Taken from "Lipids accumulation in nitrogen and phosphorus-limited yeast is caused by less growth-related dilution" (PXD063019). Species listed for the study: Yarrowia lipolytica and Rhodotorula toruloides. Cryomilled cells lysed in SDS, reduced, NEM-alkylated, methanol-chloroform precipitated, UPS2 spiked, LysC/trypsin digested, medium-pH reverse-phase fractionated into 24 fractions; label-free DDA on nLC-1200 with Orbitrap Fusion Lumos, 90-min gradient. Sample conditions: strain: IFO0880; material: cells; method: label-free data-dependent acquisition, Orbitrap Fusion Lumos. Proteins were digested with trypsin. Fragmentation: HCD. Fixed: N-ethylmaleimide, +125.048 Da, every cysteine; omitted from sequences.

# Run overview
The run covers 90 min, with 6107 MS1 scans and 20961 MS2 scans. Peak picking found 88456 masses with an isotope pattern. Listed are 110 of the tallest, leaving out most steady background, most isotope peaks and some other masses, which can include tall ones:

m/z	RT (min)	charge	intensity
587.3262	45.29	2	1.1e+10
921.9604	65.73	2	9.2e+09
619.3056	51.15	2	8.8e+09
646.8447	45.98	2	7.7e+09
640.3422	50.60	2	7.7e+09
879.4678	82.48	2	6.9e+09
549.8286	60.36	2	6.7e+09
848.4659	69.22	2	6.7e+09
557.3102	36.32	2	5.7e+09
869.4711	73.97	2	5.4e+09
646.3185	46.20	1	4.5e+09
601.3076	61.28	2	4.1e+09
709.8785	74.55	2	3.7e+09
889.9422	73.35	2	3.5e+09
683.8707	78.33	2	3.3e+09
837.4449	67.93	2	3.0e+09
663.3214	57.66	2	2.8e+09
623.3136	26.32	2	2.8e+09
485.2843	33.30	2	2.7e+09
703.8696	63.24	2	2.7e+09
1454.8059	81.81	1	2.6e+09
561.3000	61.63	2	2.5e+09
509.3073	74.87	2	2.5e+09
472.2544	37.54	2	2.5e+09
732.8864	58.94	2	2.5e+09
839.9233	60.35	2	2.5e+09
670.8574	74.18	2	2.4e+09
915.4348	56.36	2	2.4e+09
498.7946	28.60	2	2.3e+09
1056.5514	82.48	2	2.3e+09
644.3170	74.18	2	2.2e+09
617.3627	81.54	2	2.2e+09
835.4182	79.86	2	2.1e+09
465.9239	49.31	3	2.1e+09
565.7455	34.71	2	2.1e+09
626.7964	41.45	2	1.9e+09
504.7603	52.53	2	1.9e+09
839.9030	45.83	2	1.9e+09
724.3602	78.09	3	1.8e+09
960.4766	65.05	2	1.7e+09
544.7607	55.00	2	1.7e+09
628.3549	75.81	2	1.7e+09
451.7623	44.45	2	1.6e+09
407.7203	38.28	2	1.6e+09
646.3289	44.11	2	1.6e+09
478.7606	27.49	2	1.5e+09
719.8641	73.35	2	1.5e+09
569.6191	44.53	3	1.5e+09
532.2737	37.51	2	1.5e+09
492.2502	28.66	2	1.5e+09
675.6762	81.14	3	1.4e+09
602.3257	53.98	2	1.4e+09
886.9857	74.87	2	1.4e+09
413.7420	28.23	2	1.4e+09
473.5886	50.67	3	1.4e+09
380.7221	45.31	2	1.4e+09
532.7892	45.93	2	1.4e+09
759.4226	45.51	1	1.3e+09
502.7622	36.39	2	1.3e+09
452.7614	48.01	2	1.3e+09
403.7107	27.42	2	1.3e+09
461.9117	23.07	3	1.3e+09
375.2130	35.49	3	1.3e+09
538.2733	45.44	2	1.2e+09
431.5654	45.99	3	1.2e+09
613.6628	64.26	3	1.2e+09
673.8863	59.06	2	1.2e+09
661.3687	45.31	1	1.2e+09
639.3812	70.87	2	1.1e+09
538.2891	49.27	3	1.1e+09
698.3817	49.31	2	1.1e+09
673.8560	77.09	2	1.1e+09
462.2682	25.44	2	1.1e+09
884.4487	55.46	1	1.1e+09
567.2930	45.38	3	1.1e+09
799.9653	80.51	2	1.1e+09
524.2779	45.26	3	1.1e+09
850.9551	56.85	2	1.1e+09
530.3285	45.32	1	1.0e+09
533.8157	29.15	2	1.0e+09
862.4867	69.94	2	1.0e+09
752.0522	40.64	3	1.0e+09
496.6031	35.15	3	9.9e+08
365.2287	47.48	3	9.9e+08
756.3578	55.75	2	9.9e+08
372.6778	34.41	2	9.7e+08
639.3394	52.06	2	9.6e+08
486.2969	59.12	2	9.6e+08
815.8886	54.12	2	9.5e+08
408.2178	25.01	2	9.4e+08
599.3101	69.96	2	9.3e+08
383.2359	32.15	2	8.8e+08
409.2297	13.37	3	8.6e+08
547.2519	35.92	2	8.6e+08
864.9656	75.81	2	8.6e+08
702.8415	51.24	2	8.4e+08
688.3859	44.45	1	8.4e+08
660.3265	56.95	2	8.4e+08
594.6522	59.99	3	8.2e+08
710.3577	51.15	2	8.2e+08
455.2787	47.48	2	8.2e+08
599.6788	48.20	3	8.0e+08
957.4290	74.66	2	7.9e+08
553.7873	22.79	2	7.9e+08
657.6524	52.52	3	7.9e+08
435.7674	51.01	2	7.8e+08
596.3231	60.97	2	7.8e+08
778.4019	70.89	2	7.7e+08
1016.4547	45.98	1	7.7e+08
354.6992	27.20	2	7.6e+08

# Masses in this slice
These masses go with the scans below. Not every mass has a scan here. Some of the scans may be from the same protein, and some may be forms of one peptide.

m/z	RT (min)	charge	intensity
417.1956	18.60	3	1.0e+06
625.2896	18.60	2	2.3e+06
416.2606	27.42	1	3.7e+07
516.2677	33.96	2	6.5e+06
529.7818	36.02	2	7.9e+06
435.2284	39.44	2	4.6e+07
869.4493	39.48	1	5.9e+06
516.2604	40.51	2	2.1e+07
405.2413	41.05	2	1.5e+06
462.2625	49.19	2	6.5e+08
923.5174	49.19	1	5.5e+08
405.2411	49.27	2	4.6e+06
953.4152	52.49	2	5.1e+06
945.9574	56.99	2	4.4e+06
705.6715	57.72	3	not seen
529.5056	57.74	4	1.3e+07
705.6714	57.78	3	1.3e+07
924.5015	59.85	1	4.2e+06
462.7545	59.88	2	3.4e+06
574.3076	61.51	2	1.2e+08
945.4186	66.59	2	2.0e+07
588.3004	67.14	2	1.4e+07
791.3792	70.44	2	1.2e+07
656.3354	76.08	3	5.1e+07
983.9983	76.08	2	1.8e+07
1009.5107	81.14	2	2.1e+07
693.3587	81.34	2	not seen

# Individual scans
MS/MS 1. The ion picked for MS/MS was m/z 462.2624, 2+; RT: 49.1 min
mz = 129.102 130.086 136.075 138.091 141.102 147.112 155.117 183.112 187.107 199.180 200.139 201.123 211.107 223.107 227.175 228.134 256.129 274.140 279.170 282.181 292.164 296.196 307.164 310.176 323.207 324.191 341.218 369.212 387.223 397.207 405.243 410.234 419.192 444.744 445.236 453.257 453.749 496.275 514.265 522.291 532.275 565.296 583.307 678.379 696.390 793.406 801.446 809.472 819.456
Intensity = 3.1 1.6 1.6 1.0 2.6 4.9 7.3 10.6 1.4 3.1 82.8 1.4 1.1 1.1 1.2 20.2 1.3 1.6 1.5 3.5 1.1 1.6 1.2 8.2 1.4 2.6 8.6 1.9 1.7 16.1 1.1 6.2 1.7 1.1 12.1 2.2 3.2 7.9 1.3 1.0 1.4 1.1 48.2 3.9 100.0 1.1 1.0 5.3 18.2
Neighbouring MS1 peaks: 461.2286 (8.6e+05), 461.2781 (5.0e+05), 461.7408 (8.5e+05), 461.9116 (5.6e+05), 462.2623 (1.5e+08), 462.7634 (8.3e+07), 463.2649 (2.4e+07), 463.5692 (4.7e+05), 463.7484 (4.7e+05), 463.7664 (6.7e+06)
Peak labels: 696.390 y6 | 200.139 a2 | 583.307 y5 | 228.134 b2 | 397.207 y3 | 183.112 int(LS-H2O) | 341.218 b3 | 310.176 y2 | 496.275 y4 | 809.472 y7 | 147.112 y1 | 678.379 y6-H2O | 453.749 p-NH3++ | 199.180 int(LL-CO) | 129.102 y1-H2O | 324.191 b3-NH3 | 453.257 p-H2O++ | 387.223 int(LSVS) | 274.140 int(SVS) | 130.086 y1-NH3 | 136.075 imm. Y | 323.207 b3-H2O | 201.123 int(LS) | 187.107 int(SV) | 256.129 int(SVS-H2O) | 227.175 int(LL) | 565.296 y5-H2O | 405.243 y7++ | 292.164 y2-H2O | 211.107 b2-NH3
Possible sequences:
- NLLSVSYK 0.99
From: RHTO0S04e00562g1_1 (RHTO0S_04e00562g, A0A061AWI4)

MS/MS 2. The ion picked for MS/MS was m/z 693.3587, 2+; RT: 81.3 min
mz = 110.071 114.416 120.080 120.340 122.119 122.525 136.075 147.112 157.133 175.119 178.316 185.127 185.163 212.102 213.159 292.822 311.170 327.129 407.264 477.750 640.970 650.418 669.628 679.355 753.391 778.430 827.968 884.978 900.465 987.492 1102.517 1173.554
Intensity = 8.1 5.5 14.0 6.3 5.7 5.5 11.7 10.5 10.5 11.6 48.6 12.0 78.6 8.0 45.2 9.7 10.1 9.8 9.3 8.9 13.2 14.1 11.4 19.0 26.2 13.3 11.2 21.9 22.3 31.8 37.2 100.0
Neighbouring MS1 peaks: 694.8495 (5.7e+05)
Peak labels: 1173.554 y10 | 185.163 a2 | 213.159 b2 | 1102.517 y9 | 987.492 y8 | 753.391 y6 | 900.465 y7 | 120.080 imm. F | 185.127 int(LA) | 157.133 int(LA-CO) | 147.112 y1 | 407.264 y3
Possible sequences:
- VLADSFSMQLFK 0.99
From: Protein transport protein SEC23 (RHTO0S_10e00320g, A0A061B5L1)

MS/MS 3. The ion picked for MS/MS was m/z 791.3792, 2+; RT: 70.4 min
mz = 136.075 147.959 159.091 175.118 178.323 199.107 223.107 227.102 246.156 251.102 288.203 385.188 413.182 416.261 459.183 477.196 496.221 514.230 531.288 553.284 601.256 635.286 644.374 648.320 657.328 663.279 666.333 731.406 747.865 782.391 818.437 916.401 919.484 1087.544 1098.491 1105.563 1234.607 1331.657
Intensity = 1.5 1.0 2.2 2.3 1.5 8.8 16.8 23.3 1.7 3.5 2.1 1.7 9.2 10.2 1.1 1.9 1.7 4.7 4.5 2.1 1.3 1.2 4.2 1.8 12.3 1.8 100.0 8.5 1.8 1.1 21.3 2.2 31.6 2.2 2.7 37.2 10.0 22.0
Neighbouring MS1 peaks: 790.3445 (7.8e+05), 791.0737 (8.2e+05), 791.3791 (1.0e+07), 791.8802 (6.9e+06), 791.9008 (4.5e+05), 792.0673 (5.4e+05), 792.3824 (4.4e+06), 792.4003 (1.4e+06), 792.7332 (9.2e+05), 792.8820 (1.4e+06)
Peak labels: 666.333 y12++ | 1105.563 y10 | 919.484 y9 | 227.102 int(PE) | 1331.657 y12 | 818.437 y8 | 223.107 a2 | 657.328 y12-H2O++ | 416.261 y4 | 1234.607 y11 | 413.182 int(PEW) | 199.107 int(PE-CO) | 731.406 y7 | 514.230 int(PEWT) | 531.288 y5 | 644.374 y6 | 251.102 b2 | 175.118 y1 | 159.091 imm. W | 1087.544 y10-H2O | 553.284 y10++ | 477.196 b4 | 747.865 y13++ | 663.279 b5 | 246.156 y2 | 136.075 imm. Y | 635.286 a5 | 459.183 b4-H2O
Possible sequences:
- SYPEWTSSLDGLAR 0.99
From: Proteophosphoglycan ppg4 (FGENESH: predicted gene_12.309, A0A0K3CMU7)

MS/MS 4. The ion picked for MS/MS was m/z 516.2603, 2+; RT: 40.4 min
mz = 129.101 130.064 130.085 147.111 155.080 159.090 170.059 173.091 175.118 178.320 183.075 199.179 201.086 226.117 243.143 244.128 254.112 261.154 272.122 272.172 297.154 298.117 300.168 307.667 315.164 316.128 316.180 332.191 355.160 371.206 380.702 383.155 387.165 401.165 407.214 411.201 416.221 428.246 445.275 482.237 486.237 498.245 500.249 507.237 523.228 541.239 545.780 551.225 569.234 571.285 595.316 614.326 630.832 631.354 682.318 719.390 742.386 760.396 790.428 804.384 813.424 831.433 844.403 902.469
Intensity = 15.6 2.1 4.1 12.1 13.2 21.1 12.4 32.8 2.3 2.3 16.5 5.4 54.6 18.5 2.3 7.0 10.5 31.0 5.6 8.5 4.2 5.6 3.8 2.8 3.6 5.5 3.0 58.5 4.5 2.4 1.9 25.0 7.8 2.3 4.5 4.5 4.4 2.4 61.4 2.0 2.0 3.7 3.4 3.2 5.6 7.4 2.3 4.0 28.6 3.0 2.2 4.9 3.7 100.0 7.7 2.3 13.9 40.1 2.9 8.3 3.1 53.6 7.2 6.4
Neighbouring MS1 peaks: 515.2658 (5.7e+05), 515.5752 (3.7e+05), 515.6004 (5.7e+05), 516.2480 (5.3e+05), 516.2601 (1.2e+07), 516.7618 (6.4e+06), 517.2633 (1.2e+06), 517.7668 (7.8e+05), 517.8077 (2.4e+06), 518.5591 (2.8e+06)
Peak labels: 631.354 y5 | 445.275 y4 | 332.191 y3 | 201.086 b2 | 831.433 y7 | 760.396 y6 | 173.091 a2 | 261.154 y2 | 569.234 b5-H2O | 383.155 b4-H2O | 159.090 imm. W | 183.075 b2-H2O | 129.101 y1-H2O | 742.386 y6-H2O | 147.111 y1 | 254.112 b3-H2O | 272.172 int(WL-CO) | 387.165 int(AEW) | 682.318 b6-H2O | 244.128 a3 | 902.469 y8 | 272.122 b3 | 298.117 int(EW-H2O) | 316.128 int(EW) | 614.326 y5-NH3 | 407.214 y7-H2O++ | 416.221 y7++ | 130.085 y1-NH3 | 300.168 int(WL) | 315.164 y3-NH3 | 500.249 int(AEWL) | 813.424 y7-H2O | 316.180 y5++ | 307.667 y5-NH3++ | 428.246 y4-NH3 | 371.206 int(WLA) | 401.165 b4 | 243.143 y2-H2O | 380.702 y6++
Possible sequences:
- EAAEWLANK 0.99
From: a variant or close relative of Glycerone kinase (Rt10032_c01g0231, A0A511K9T1)

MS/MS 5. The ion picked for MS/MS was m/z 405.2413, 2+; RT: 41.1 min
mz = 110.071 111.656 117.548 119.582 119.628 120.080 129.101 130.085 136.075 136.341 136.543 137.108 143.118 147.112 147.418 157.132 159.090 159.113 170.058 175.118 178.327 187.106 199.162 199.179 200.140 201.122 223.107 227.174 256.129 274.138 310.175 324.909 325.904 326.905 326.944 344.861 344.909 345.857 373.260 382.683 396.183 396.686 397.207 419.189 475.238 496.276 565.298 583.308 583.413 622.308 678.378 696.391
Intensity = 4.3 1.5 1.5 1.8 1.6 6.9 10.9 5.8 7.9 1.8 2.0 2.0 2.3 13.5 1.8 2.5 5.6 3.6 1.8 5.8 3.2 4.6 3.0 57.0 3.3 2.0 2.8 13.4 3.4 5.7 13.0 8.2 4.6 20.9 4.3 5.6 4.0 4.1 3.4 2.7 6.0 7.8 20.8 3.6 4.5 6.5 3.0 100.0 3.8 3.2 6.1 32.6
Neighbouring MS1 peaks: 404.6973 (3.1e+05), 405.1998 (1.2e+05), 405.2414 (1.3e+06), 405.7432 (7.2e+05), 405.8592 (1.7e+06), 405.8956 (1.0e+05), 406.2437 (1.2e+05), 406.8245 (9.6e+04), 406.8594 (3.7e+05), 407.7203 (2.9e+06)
Against scan 1, this peptide measures about 114.04 Da lighter. The peaks in common include that scan's y1, y2, y3, y4, y5 and y6. Shifted by that mass: scan 1's b3 to 227.174 (b2 here).
Peak labels: 583.308 y5 | 199.179 a2 | 696.391 y6 | 397.207 y3 | 147.112 y1 | 227.174 b2 | 310.175 y2 | 129.101 y1-H2O | 136.075 imm. Y | 496.276 y4 | 678.378 y6-H2O | 130.085 y1-NH3 | 274.138 int(SVS) | 187.106 int(SV) | 159.113 int(SV-CO) | 256.129 int(SVS-H2O) | 565.298 y5-H2O | 201.122 int(LS)
Possible sequences:
- LLSVSYK 0.99
From: RHTO0S04e00562g1_1 (RHTO0S_04e00562g, A0A061AWI4)

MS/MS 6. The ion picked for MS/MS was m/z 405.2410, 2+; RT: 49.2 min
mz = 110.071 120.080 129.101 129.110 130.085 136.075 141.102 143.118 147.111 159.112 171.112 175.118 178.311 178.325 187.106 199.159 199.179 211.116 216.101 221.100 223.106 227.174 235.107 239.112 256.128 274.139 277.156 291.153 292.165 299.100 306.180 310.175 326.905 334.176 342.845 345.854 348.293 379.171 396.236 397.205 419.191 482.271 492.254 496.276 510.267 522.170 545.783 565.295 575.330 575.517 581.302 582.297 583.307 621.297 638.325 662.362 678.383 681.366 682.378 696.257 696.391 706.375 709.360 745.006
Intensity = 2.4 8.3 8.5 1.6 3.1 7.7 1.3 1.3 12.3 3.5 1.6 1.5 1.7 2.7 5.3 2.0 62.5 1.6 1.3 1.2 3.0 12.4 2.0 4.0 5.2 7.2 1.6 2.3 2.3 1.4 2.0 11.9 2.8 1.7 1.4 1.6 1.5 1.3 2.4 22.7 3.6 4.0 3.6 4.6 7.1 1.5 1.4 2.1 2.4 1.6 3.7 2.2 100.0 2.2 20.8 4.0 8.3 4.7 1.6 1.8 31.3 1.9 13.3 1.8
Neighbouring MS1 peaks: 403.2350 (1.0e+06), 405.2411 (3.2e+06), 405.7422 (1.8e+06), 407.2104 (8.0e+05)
The same precursor as scan 5, but 8 min later. Shared peaks include that scan's b2, y1, y2, y3, y4, y5 and y6.
Peak labels: 583.307 y5 | 199.179 a2 | 696.391 y6 | 397.205 y3 | 227.174 b2 | 147.111 y1 | 310.175 y2 | 129.101 y1-H2O | 678.383 y6-H2O | 136.075 imm. Y | 274.139 int(SVS) | 187.106 int(SV) | 256.128 int(SVS-H2O) | 496.276 y4 | 159.112 int(SV-CO) | 130.085 y1-NH3 | 396.236 p-H2O++ | 292.165 y2-H2O | 565.295 y5-H2O
Possible sequences:
- LLSVSYK 0.99
From: RHTO0S04e00562g1_1 (RHTO0S_04e00562g, A0A061AWI4)

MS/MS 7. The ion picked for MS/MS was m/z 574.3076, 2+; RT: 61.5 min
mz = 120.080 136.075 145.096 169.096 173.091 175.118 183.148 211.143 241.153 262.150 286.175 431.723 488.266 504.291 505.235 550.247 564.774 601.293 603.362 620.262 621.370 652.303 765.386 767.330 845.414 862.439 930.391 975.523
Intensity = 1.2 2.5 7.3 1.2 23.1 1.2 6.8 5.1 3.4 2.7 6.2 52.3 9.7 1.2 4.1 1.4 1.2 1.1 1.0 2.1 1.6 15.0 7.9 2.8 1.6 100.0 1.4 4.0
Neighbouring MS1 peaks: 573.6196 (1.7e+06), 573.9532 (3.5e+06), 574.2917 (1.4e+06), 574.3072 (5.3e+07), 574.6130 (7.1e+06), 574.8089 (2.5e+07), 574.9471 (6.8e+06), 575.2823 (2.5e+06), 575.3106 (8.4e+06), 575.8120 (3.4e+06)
Peak labels: 862.439 y7 | 431.723 y7++ | 173.091 b2 | 652.303 y5 | 488.266 y8++ | 765.386 y6 | 145.096 a2 | 183.148 int(IP-CO) | 286.175 b3 | 211.143 int(IP) | 505.235 y4 | 975.523 y8 | 262.150 y2 | 845.414 y7-NH3 | 120.080 imm. F | 175.118 y1 | 601.293 int(PLFNE)
Possible sequences:
- TAIPLFNESR 0.99
From: Uncharacterized protein (AAT19DRAFT_11196, A0A2S9ZXH8)

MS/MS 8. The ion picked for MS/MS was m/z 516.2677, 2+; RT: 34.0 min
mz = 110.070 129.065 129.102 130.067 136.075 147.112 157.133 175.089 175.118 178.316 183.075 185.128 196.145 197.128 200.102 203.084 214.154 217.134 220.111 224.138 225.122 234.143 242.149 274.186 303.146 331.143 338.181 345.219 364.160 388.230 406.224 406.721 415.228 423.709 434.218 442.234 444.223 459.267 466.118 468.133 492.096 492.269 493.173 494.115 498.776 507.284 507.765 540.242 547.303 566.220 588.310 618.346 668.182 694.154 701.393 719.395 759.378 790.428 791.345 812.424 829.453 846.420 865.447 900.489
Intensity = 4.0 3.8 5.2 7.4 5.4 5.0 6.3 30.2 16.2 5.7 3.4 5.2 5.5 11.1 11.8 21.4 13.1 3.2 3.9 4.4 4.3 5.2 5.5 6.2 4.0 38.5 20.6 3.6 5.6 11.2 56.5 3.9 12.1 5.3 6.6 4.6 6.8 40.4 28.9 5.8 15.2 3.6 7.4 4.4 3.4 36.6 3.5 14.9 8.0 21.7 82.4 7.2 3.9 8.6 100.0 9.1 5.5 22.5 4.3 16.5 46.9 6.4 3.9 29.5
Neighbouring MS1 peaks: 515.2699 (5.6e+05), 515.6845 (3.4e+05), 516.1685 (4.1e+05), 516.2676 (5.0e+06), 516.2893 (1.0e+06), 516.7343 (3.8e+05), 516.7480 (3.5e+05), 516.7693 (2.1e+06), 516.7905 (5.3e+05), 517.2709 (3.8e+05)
Peak labels: 701.393 y6 | 588.310 y5 | 406.224 y7-H2O++ | 829.453 y7 | 459.267 y4 | 331.143 b3 | 175.089 a2 | 900.489 y8 | 203.084 b2 | 812.424 y7-NH3 | 175.118 y1 | 214.154 int(QL-CO) | 415.228 y7++ | 200.102 int(AQ) | 388.230 y3 | 444.223 b4 | 274.186 y2 | 242.149 int(QL) | 442.234 y4-NH3 | 303.146 a3 | 406.721 y7-NH3++
Possible sequences:
- MAQLEANVR 0.99
From: Elongation factor 1-beta (FGENESH: predicted gene_11.260, A0A0K3CLT6)

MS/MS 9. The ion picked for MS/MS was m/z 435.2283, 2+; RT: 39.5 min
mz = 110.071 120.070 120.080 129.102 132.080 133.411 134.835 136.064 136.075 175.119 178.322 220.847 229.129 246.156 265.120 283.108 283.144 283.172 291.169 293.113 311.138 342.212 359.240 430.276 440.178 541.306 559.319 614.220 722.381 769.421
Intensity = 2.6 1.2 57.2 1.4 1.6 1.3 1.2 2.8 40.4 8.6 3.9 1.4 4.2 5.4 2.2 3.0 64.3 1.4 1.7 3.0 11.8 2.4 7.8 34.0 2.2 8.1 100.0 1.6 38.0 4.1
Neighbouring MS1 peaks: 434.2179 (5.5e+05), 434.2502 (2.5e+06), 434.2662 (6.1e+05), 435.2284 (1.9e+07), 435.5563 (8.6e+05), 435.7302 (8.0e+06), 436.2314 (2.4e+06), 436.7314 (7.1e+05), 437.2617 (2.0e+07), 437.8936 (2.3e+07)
Peak labels: 559.319 y5 | 283.144 a2 | 120.080 imm. F | 136.075 imm. Y | 722.381 y6 | 430.276 y4 | 311.138 b2 | 175.119 y1 | 541.306 y5-H2O | 359.240 y3 | 246.156 y2 | 229.129 y2-NH3 | 293.113 int(YE) | 342.212 y3-NH3 | 440.178 b3 | 265.120 int(YE-CO)
Possible sequences:
- FYEALAR 0.95
From: Protein transport protein SEC23 (RHTO0S_10e00320g, A0A061B5L1)

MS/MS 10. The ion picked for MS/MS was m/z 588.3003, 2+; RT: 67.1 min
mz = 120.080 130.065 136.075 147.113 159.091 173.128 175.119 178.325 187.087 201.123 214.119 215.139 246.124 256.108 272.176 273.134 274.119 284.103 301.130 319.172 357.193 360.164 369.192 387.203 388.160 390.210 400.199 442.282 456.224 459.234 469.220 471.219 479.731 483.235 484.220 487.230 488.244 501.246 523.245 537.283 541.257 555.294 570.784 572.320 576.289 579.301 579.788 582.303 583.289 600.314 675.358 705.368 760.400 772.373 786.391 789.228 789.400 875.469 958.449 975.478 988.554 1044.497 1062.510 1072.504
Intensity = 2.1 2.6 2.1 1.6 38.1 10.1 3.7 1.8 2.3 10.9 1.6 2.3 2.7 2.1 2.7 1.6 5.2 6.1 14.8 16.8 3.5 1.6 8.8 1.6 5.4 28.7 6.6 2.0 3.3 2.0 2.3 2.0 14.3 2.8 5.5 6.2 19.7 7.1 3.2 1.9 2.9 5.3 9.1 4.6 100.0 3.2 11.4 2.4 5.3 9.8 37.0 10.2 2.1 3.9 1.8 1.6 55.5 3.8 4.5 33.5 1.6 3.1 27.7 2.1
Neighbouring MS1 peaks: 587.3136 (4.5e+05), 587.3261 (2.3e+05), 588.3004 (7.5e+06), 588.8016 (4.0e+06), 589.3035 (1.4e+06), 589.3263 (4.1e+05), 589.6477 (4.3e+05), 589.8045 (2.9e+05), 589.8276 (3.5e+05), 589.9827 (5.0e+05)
Peak labels: 576.289 y5 | 789.400 y7 | 159.091 imm. W | 675.358 y6 | 975.478 y8 | 390.210 y4 | 1062.510 y9 | 488.244 y8++ | 319.172 y3 | 301.130 int(WN) | 479.731 y8-NH3++ | 579.788 p-NH3++ | 201.123 b2 | 173.128 a2 | 600.314 b5 | 369.192 b3-H2O | 501.246 b4 | 400.199 int(WNV) | 487.230 int(SWNV) | 484.220 b4-NH3 | 388.160 int(SWN) | 583.289 b5-NH3 | 274.119 int(SW) | 572.320 a5 | 958.449 y8-NH3 | 772.373 y7-NH3 | 175.119 y1 | 357.193 int(VWA) | 523.245 y9-NH3++ | 579.301 p-H2O++ | 1044.497 y9-H2O | 483.235 b4-H2O | 246.124 int(SW-CO) | 582.303 b5-H2O | 256.108 int(SW-H2O) | 786.391 b6 | 387.203 b3 | 214.119 int(NV) | 273.134 int(WN-CO)
Possible sequences:
- LSWNVWAGSR 0.99
From: Protein transport protein SEC23 (RHTO0S_10e00320g, A0A061B5L1)

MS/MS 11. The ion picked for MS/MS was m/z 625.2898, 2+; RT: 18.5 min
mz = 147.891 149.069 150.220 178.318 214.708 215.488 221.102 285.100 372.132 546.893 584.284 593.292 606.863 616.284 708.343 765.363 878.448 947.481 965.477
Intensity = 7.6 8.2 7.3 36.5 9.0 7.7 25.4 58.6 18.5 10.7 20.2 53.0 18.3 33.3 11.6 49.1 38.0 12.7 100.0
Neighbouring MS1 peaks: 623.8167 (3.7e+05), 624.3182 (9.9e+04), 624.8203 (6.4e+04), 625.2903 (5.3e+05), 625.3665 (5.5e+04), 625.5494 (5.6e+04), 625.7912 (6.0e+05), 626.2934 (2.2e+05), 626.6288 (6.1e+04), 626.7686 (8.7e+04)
Peak labels: 965.477 y10 | 285.100 b2 | 593.292 p-CH4SO++ | 765.363 y8 | 878.448 y9 | 616.284 p-H2O++ | 221.102 b2-CH4SO | 372.132 b3 | 708.343 y7
Possible sequences:
- M(+15.99)HSLGGYAGGQR 0.90
From: Proteophosphoglycan ppg4 (FGENESH: predicted gene_12.99, A0A0K3CM82)

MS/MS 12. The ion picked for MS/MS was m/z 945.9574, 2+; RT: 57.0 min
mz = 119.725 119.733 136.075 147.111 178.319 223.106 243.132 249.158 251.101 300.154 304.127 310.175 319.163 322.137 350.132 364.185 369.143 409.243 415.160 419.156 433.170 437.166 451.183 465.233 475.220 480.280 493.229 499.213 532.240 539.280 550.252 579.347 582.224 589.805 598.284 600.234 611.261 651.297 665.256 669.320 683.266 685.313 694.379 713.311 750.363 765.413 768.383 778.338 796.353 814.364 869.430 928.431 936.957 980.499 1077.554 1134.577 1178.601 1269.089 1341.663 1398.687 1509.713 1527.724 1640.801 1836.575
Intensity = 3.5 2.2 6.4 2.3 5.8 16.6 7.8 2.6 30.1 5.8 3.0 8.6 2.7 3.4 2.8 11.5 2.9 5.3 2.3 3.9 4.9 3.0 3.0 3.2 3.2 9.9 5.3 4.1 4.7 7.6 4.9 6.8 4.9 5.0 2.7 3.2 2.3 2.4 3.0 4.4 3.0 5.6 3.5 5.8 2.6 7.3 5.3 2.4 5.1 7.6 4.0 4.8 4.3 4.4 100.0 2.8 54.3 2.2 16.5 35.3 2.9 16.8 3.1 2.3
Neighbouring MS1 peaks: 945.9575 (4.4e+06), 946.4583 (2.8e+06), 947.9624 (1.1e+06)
Peak labels: 1077.554 y10 | 1178.601 y11 | 1398.687 y13 | 251.101 b2 | 1527.724 y14 | 223.106 a2 | 1341.663 y12 | 364.185 b3 | 480.280 y4 | 310.175 y2 | 243.132 int(IE) | 539.280 y10++ | 814.364 b7 | 765.413 y7 | 579.347 y5 | 136.075 imm. Y | 300.154 int(IEG) | 713.311 b6 | 685.313 a6 | 409.243 y3 | 493.229 b4 | 796.353 b7-H2O | 589.805 y11++ | 550.252 b5 | 532.240 b5-H2O | 980.499 y9 | 936.957 p-H2O++ | 499.213 int(PSQAD) | 694.379 y6 | 322.137 int(GYT) | 475.220 b4-H2O | 465.233 a4 | 1640.801 y15 | 451.183 int(EGYT) | 304.127 int(GYT-H2O) | 1509.713 y14-H2O | 350.132 int(EGY) | 598.284 int(PSQADV) | 147.111 y1
Possible sequences:
- SYIEGYTPSQADVAVYK 0.99
From: Elongation factor 1-beta (FGENESH: predicted gene_11.260, A0A0K3CLT6)

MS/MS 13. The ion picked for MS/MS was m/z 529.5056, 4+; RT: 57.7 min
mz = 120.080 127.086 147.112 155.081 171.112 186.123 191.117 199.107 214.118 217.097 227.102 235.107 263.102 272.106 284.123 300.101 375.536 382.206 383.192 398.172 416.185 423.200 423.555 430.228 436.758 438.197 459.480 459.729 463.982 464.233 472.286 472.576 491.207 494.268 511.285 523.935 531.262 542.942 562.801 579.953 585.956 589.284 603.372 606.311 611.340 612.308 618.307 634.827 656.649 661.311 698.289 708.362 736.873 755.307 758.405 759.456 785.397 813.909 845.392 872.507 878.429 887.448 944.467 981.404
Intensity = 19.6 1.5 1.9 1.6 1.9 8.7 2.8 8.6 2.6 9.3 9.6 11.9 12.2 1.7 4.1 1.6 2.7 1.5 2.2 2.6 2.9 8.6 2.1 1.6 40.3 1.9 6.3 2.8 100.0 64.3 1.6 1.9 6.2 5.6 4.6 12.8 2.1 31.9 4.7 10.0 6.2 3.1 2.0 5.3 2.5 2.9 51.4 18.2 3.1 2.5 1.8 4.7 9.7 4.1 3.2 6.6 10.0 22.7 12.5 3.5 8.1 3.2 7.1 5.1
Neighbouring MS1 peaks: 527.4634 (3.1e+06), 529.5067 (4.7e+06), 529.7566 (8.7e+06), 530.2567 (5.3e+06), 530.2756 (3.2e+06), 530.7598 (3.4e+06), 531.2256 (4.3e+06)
Peak labels: 463.982 y17++++ | 464.233 y17++++ isotope | 618.307 y17+++ | 436.758 y7++ | 542.942 y15+++ | 813.909 y15++ | 120.080 imm. F | 634.827 y11++ | 523.935 y14+++ | 263.102 b2 | 235.107 a2 | 785.397 y14++ | 736.873 y13++ | 227.102 int(PE) | 199.107 int(PE-CO) | 878.429 y16++ | 585.956 y16+++ | 494.268 y8++ | 606.311 y10++ | 708.362 y12++ | 562.801 y9++ | 284.123 int(PEG) | 872.507 y7 | 656.649 y18+++ | 375.536 y9+++ | 423.555 y11+++ | 438.197 int(PEGPG) | 472.576 y12+++ | 472.286 y4 | 155.081 int(GP) | 127.086 int(GP-CO)
Possible sequences:
- FDPEGPGFGSHDPFRPISR 0.99
From: Proteophosphoglycan ppg4 (FGENESH: predicted gene_12.309, A0A0K3CMU7)

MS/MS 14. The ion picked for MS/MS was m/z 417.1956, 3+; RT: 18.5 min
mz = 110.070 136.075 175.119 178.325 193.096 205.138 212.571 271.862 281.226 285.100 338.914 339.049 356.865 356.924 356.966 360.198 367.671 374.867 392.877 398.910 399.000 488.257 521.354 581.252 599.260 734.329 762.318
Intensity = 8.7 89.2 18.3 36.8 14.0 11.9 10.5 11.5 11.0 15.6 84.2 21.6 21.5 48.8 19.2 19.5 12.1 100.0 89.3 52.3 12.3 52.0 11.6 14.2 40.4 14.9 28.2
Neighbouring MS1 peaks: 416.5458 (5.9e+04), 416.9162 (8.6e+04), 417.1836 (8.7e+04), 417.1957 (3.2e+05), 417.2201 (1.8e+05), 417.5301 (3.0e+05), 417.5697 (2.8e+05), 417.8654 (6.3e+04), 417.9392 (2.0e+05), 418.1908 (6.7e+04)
Peak labels: 136.075 imm. Y | 488.257 y5 | 599.260 b6 | 762.318 b7 | 360.198 y3 | 175.119 y1 | 285.100 b2 | 734.329 a7 | 581.252 b6-H2O | 110.070 imm. H
Possible sequences:
- M(+15.99)HSLGGYAGGQR 0.90
From: Proteophosphoglycan ppg4 (FGENESH: predicted gene_12.99, A0A0K3CM82)

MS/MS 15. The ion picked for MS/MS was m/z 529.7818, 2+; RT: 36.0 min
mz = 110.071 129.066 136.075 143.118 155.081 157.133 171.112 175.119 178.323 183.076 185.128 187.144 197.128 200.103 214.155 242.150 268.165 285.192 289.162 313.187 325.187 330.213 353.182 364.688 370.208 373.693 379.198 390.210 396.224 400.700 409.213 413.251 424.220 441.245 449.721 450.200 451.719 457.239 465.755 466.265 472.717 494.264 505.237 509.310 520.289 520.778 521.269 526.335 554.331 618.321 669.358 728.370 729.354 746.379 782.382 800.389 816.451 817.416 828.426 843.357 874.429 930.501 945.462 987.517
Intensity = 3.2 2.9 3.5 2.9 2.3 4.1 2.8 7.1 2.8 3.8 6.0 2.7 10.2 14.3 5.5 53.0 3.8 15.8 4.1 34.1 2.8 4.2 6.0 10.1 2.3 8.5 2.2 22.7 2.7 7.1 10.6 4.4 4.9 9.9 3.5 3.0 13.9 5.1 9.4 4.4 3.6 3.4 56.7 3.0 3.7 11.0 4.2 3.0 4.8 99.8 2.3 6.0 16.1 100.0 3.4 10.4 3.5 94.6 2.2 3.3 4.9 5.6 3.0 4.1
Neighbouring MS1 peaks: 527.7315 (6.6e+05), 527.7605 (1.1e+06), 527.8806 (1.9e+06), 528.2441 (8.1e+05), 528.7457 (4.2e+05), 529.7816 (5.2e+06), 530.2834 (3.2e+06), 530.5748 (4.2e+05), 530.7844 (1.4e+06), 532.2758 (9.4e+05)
Peak labels: 746.379 y6 | 618.321 y5 | 817.416 y7 | 505.237 y4 | 242.150 b3 | 313.187 b4 | 390.210 y3 | 729.354 y6-NH3 | 285.192 a4 | 200.103 int(AQ) | 520.778 p-H2O++ | 409.213 y7++ | 800.389 y7-NH3 | 364.688 y6-H2O++ | 441.245 b5 | 465.755 y8++ | 373.693 y6++ | 175.119 y1 | 400.700 y7-NH3++ | 185.128 int(LA) | 728.370 y6-H2O | 930.501 y8 | 214.155 a3 | 457.239 y8-NH3++ | 424.220 b5-NH3 | 554.331 b6 | 413.251 a5 | 521.269 p-NH3++ | 289.162 y2 | 987.517 y9 | 157.133 int(LA-CO) | 494.264 y9++ | 526.335 a6 | 143.118 int(GL-CO) | 129.066 b2 | 171.112 int(GL) | 669.358 b7 | 370.208 int(GLAQ)
Possible sequences:
- AGLAQLDTNR 0.99
From: Proteophosphoglycan ppg4 (FGENESH: predicted gene_12.99, A0A0K3CM82)

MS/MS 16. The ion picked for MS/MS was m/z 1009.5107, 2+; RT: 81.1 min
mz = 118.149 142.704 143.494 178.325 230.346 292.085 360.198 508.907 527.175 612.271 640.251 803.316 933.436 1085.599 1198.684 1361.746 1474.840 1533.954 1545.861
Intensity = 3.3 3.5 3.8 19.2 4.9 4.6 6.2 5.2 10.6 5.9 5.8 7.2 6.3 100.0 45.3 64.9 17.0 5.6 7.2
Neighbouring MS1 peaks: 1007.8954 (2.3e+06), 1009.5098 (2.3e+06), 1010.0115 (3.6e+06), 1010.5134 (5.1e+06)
Peak labels: 1085.599 y10 | 1361.746 y12 | 1198.684 y11 | 1474.840 y13 | 527.175 b6-NH3 | 1545.861 y14 | 933.436 b9 | 360.198 y3
Possible sequences:
- GEGDNAIYLPTTVLVDANR 0.90
From: Uncharacterized protein (FGENESH: predicted gene_10.178, A0A0K3CM09)

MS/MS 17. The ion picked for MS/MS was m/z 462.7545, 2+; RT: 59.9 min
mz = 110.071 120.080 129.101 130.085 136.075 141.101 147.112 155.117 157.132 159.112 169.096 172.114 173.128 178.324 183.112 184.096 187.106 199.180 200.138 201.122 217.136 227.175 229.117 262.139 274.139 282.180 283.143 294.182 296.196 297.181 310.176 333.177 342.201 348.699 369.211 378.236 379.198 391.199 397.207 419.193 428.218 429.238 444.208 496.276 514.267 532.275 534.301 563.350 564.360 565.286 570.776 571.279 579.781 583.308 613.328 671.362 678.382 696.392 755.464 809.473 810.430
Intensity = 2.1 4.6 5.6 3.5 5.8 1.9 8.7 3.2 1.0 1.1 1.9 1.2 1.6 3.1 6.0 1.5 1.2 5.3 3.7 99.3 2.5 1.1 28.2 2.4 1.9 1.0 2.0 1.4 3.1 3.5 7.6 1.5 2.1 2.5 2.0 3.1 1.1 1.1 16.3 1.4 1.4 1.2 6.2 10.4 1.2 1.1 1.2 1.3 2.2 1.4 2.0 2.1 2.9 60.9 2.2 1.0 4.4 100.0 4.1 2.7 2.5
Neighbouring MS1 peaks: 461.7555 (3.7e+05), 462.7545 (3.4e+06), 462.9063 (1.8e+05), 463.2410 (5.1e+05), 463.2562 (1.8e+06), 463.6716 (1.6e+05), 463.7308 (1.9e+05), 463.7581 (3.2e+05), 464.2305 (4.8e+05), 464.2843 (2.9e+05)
Relative to scan 1, the neutral mass is about 0.98 Da heavier. Recurring here: scan 1's y1, y2, y3, y4, y5, y6 and y7. Moved by the same mass: scan 1's b2 to 229.117, b3 to 342.201.
Peak labels: 696.392 y6 | 201.122 a2 | 583.308 y5 | 229.117 b2 | 397.207 y3 | 496.276 y4 | 147.112 y1 | 310.176 y2 | 136.075 imm. Y | 129.101 y1-H2O | 199.180 int(LL-CO) | 678.382 y6-H2O | 130.085 y1-NH3 | 809.473 y7 | 348.699 y6++ | 342.201 b3 | 169.096 int(SV-H2O) | 274.139 int(SVS) | 429.238 b4 | 187.106 int(SV) | 227.175 int(LL) | 159.112 int(SV-CO) | 379.198 y3-H2O
Possible sequences:
- N(+0.98)LLSVSYK 0.99
From: RHTO0S04e00562g1_1 (RHTO0S_04e00562g, A0A061AWI4)

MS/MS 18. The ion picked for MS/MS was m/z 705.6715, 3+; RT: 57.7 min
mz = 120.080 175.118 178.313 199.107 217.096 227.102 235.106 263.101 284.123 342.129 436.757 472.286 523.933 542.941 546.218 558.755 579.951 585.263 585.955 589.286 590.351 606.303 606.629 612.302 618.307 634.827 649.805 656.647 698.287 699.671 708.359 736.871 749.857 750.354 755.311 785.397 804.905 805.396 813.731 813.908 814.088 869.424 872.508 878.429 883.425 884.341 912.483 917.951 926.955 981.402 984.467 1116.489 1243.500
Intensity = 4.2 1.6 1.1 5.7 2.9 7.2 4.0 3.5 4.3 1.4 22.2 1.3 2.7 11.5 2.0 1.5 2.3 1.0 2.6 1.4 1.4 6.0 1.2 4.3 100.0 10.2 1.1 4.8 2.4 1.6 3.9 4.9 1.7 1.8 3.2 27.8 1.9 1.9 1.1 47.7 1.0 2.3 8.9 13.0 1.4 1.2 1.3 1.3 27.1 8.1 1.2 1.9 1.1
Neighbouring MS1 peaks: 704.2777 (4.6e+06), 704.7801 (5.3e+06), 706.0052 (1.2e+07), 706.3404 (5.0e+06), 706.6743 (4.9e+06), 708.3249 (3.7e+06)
The same neutral mass as scan 13, at another charge and at about the same time. The peaks in common include that scan's y12++, y13++, y14++, y15++, y16++, y16+++, y17+++ and y18+++.
Peak labels: 618.307 y17+++ | 813.908 y15++ | 785.397 y14++ | 926.955 y17++ | 436.757 y7++ | 878.429 y16++ | 634.827 y11++ | 872.508 y7 | 227.102 int(PE) | 199.107 int(PE-CO) | 736.871 y13++ | 656.647 y18+++ | 284.123 int(PEG) | 120.080 imm. F | 235.106 a2 | 708.359 y12++ | 263.101 b2 | 585.955 y16+++ | 869.424 y16-H2O++ | 546.218 b5 | 805.396 y15-NH3++ | 804.905 y15-H2O++ | 175.118 y1 | 699.671 p-H2O+++ | 342.129 int(DPE) | 917.951 y17-H2O++ | 472.286 y4 | 984.467 y18++ | 1243.500 b12 | 585.263 int(PEGPGF)
Possible sequences:
- FDPEGPGFGSHDPFRPISR 0.99
From: Proteophosphoglycan ppg4 (FGENESH: predicted gene_12.309, A0A0K3CMU7)

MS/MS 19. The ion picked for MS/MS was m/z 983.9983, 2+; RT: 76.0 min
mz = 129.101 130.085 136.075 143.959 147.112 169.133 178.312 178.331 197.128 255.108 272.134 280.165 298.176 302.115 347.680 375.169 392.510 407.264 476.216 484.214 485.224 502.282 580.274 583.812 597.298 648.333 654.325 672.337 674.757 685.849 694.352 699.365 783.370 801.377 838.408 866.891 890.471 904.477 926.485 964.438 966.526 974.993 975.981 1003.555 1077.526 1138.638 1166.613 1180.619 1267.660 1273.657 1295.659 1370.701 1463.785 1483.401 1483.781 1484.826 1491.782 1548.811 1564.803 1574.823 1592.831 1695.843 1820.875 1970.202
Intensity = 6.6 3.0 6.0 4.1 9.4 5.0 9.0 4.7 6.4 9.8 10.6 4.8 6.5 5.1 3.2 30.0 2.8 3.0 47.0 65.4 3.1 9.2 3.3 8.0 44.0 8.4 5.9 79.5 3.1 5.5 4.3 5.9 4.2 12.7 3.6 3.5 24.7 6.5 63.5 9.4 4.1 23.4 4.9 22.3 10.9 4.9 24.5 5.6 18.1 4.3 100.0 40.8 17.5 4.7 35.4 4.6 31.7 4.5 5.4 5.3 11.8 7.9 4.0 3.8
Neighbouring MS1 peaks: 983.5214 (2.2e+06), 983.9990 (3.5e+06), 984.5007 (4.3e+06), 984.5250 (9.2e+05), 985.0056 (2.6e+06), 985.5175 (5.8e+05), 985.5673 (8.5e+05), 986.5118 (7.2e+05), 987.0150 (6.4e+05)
Peak labels: 1295.659 b11 | 672.337 y5 | 484.214 b4 | 926.485 y15++ | 476.216 y3 | 597.298 b5 | 1370.701 y11 | 1483.781 y12 | 1491.782 b13 | 375.169 y2 | 890.471 b8 | 1166.613 b10 | 974.993 p-H2O++ | 1003.555 b9 | 1267.660 a11 | 1463.785 a13 | 801.377 y6 | 1592.831 b14 | 1077.526 y8 | 272.134 b2 | 255.108 b2-NH3 | 964.438 y7 | 147.112 y1 | 502.282 b9++ | 648.333 b11++ | 583.812 b10++ | 129.101 y1-H2O | 298.176 int(PVT) | 197.128 int(PV) | 136.075 imm. Y | 654.325 y5-H2O | 699.365 int(PPVLYE) | 685.849 y11++ | 1574.823 b14-H2O | 169.133 int(PV-CO) | 280.165 int(PVT-H2O) | 1273.657 y10 | 694.352 b6 | 783.370 y6-H2O | 1820.875 b15 | 580.274 b5-NH3 | 130.085 y1-NH3 | 407.264 int(LPPV)
Possible sequences:
- DRPDLPPVLYEPVTCK 0.99
From: Protein transport protein SEC23 (RHTO0S_10e00320g, A0A061B5L1)

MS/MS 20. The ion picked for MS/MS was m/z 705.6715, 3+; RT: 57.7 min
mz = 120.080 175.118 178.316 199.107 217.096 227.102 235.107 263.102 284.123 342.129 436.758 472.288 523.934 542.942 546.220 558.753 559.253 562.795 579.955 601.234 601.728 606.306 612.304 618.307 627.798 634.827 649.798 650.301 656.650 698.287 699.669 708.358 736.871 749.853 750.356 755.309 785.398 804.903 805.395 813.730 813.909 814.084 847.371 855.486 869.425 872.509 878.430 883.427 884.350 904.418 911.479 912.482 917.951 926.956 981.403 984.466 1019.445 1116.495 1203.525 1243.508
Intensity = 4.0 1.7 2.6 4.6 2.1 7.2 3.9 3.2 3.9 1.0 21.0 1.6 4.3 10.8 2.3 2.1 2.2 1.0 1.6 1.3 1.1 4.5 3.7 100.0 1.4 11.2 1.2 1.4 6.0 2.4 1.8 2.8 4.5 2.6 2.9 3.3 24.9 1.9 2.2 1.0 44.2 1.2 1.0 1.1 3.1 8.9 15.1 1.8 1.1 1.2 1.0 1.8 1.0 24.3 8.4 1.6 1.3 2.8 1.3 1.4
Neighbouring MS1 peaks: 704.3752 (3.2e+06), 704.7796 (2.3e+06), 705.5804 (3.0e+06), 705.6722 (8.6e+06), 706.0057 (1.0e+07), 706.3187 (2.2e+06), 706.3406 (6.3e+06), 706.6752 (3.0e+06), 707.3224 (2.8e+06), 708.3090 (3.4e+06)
The same precursor as scan 18 and at about the same time. The peaks in common include that scan's y13++, y14++, y15++, y16++, y17++, y17+++, y18++ and y18+++.
Peak labels: 618.307 y17+++ | 813.909 y15++ | 785.398 y14++ | 926.956 y17++ | 436.758 y7++ | 878.430 y16++ | 634.827 y11++ | 872.509 y7 | 227.102 int(PE) | 656.650 y18+++ | 199.107 int(PE-CO) | 736.871 y13++ | 120.080 imm. F | 235.107 a2 | 284.123 int(PEG) | 263.102 b2 | 869.425 y16-H2O++ | 708.358 y12++ | 546.220 b5 | 805.395 y15-NH3++ | 804.903 y15-H2O++ | 699.669 p-H2O+++ | 175.118 y1 | 984.466 y18++ | 472.288 y4 | 1243.508 b12 | 855.486 y7-NH3 | 847.371 b8 | 917.951 y17-H2O++ | 342.129 int(DPE) | 562.795 y9++
Possible sequences:
- FDPEGPGFGSHDPFRPISR 0.99
From: Proteophosphoglycan ppg4 (FGENESH: predicted gene_12.309, A0A0K3CMU7)

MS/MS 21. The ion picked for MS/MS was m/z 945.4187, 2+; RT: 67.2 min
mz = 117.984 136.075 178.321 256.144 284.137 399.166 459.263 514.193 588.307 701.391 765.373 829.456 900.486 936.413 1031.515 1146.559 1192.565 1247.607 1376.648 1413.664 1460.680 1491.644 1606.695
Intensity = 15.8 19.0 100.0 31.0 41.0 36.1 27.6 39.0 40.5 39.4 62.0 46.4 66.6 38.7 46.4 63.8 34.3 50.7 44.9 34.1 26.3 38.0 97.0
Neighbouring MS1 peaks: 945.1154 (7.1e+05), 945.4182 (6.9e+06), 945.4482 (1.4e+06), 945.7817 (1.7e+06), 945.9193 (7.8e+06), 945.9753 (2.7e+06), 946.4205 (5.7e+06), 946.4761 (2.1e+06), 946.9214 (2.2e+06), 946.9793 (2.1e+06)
Against scan 8, this peptide measures about 858.30 Da heavier. The peaks in common include scan 8's y4, y5, y6, y7 and y8.
Peak labels: 1606.695 y14 | 900.486 y8 | 1146.559 y10 | 1247.607 y11 | 829.456 y7 | 1031.515 y9 | 1376.648 y12 | 284.137 b2 | 588.307 y5 | 701.391 y6 | 514.193 b4 | 936.413 p-H2O++ | 399.166 b3 | 256.144 a2 | 459.263 y4
Possible sequences:
- PWDDETDMAQLEANVR 0.99
From: Elongation factor 1-beta (FGENESH: predicted gene_11.260, A0A0K3CLT6)

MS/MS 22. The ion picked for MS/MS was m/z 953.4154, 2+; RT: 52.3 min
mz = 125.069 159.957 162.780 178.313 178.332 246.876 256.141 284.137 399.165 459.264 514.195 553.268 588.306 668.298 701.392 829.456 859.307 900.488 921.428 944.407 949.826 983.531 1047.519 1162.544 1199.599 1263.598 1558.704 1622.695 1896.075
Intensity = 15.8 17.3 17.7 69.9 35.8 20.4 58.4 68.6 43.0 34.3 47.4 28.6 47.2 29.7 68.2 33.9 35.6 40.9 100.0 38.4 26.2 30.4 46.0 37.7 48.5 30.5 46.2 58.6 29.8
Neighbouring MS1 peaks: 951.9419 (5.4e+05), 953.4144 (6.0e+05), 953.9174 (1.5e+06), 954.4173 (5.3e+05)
Relative to scan 21, this peptide measures about 15.99 Da heavier. Shared peaks include that scan's b2, b3, b4, y4, y5, y6, y7 and y8. Shifted by that mass: that scan's y9 to 1047.519, y10 to 1162.544, y11 to 1263.598, y14 to 1622.695.
Peak labels: 284.137 b2 | 701.392 y6 | 1622.695 y14 | 256.141 a2 | 1199.599 y11-CH4SO | 514.195 b4 | 588.306 y5 | 1558.704 y14-CH4SO | 1047.519 y9 | 399.165 b3 | 900.488 y8 | 944.407 p-H2O++ | 1162.544 y10 | 859.307 b7 | 459.264 y4 | 829.456 y7 | 1263.598 y11 | 983.531 y9-CH4SO
Possible sequences:
- PWDDETDM(+15.99)AQLEANVR 0.99
From: Elongation factor 1-beta (FGENESH: predicted gene_11.260, A0A0K3CLT6)

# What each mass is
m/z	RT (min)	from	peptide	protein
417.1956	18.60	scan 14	M(+15.99)HSLGGYAGGQR	Proteophosphoglycan ppg4 (A0A0K3CM82)
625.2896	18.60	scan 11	M(+15.99)HSLGGYAGGQR	Proteophosphoglycan ppg4 (A0A0K3CM82)
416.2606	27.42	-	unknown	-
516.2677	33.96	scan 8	MAQLEANVR	Elongation factor 1-beta (A0A0K3CLT6)
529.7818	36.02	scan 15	AGLAQLDTNR	Proteophosphoglycan ppg4 (A0A0K3CM82)
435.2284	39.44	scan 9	FYEALAR	Protein transport protein SEC23 (A0A061B5L1)
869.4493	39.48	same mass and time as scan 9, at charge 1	FYEALAR	Protein transport protein SEC23 (A0A061B5L1)
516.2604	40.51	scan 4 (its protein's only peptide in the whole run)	EAAEWLANK	a variant or close relative of Glycerone kinase (A0A511K9T1) (rests on one peptide)
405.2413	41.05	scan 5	LLSVSYK	RHTO0S04e00562g1_1 (A0A061AWI4)
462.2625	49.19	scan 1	NLLSVSYK	RHTO0S04e00562g1_1 (A0A061AWI4)
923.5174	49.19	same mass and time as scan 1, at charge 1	NLLSVSYK	RHTO0S04e00562g1_1 (A0A061AWI4)
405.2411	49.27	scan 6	LLSVSYK	RHTO0S04e00562g1_1 (A0A061AWI4)
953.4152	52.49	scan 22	PWDDETDM(+15.99)AQLEANVR	Elongation factor 1-beta (A0A0K3CLT6)
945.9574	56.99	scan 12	SYIEGYTPSQADVAVYK	Elongation factor 1-beta (A0A0K3CLT6)
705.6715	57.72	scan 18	FDPEGPGFGSHDPFRPISR	Proteophosphoglycan ppg4 (A0A0K3CMU7)
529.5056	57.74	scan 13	FDPEGPGFGSHDPFRPISR	Proteophosphoglycan ppg4 (A0A0K3CMU7)
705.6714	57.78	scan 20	FDPEGPGFGSHDPFRPISR	Proteophosphoglycan ppg4 (A0A0K3CMU7)
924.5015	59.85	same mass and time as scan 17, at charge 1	N(+0.98)LLSVSYK	RHTO0S04e00562g1_1 (A0A061AWI4)
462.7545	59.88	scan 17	N(+0.98)LLSVSYK	RHTO0S04e00562g1_1 (A0A061AWI4)
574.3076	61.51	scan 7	TAIPLFNESR	Uncharacterized protein (A0A2S9ZXH8)
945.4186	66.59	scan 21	PWDDETDMAQLEANVR	Elongation factor 1-beta (A0A0K3CLT6)
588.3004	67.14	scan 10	LSWNVWAGSR	Protein transport protein SEC23 (A0A061B5L1)
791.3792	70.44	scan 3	SYPEWTSSLDGLAR	Proteophosphoglycan ppg4 (A0A0K3CMU7)
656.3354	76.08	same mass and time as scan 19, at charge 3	DRPDLPPVLYEPVTCK	Protein transport protein SEC23 (A0A061B5L1)
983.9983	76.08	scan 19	DRPDLPPVLYEPVTCK	Protein transport protein SEC23 (A0A061B5L1)
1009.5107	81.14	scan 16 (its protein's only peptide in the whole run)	GEGDNAIYLPTTVLVDANR	Uncharacterized protein (A0A0K3CM09) (rests on one peptide)
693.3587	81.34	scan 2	VLADSFSMQLFK	Protein transport protein SEC23 (A0A061B5L1)

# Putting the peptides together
- Scans 1, 5, 6 and 17: 2 peptides of RHTO0S04e00562g1_1 (RHTO0S_04e00562g, A0A061AWI4). These scans cover residues 48-55 of its 266 residues.
- Scans 2, 9, 10 and 19: 4 peptides of Protein transport protein SEC23 (RHTO0S_10e00320g, A0A061B5L1). These scans cover residues 20-29, 48-63, 334-340 and 376-387 of its 768 residues.
- Scans 3, 13, 18 and 20: 2 peptides of Proteophosphoglycan ppg4 (FGENESH: predicted gene_12.309, A0A0K3CMU7). These scans cover residues 228-246 and 306-319 of its 955 residues.
- Scans 8, 12, 21 and 22: 3 peptides of Elongation factor 1-beta (FGENESH: predicted gene_11.260, A0A0K3CLT6). These scans cover residues 23-39 and 147-162 of its 222 residues.
- Scans 11, 14 and 15: 2 peptides of Proteophosphoglycan ppg4 (FGENESH: predicted gene_12.99, A0A0K3CM82). These scans cover residues 55-76 of its 989 residues.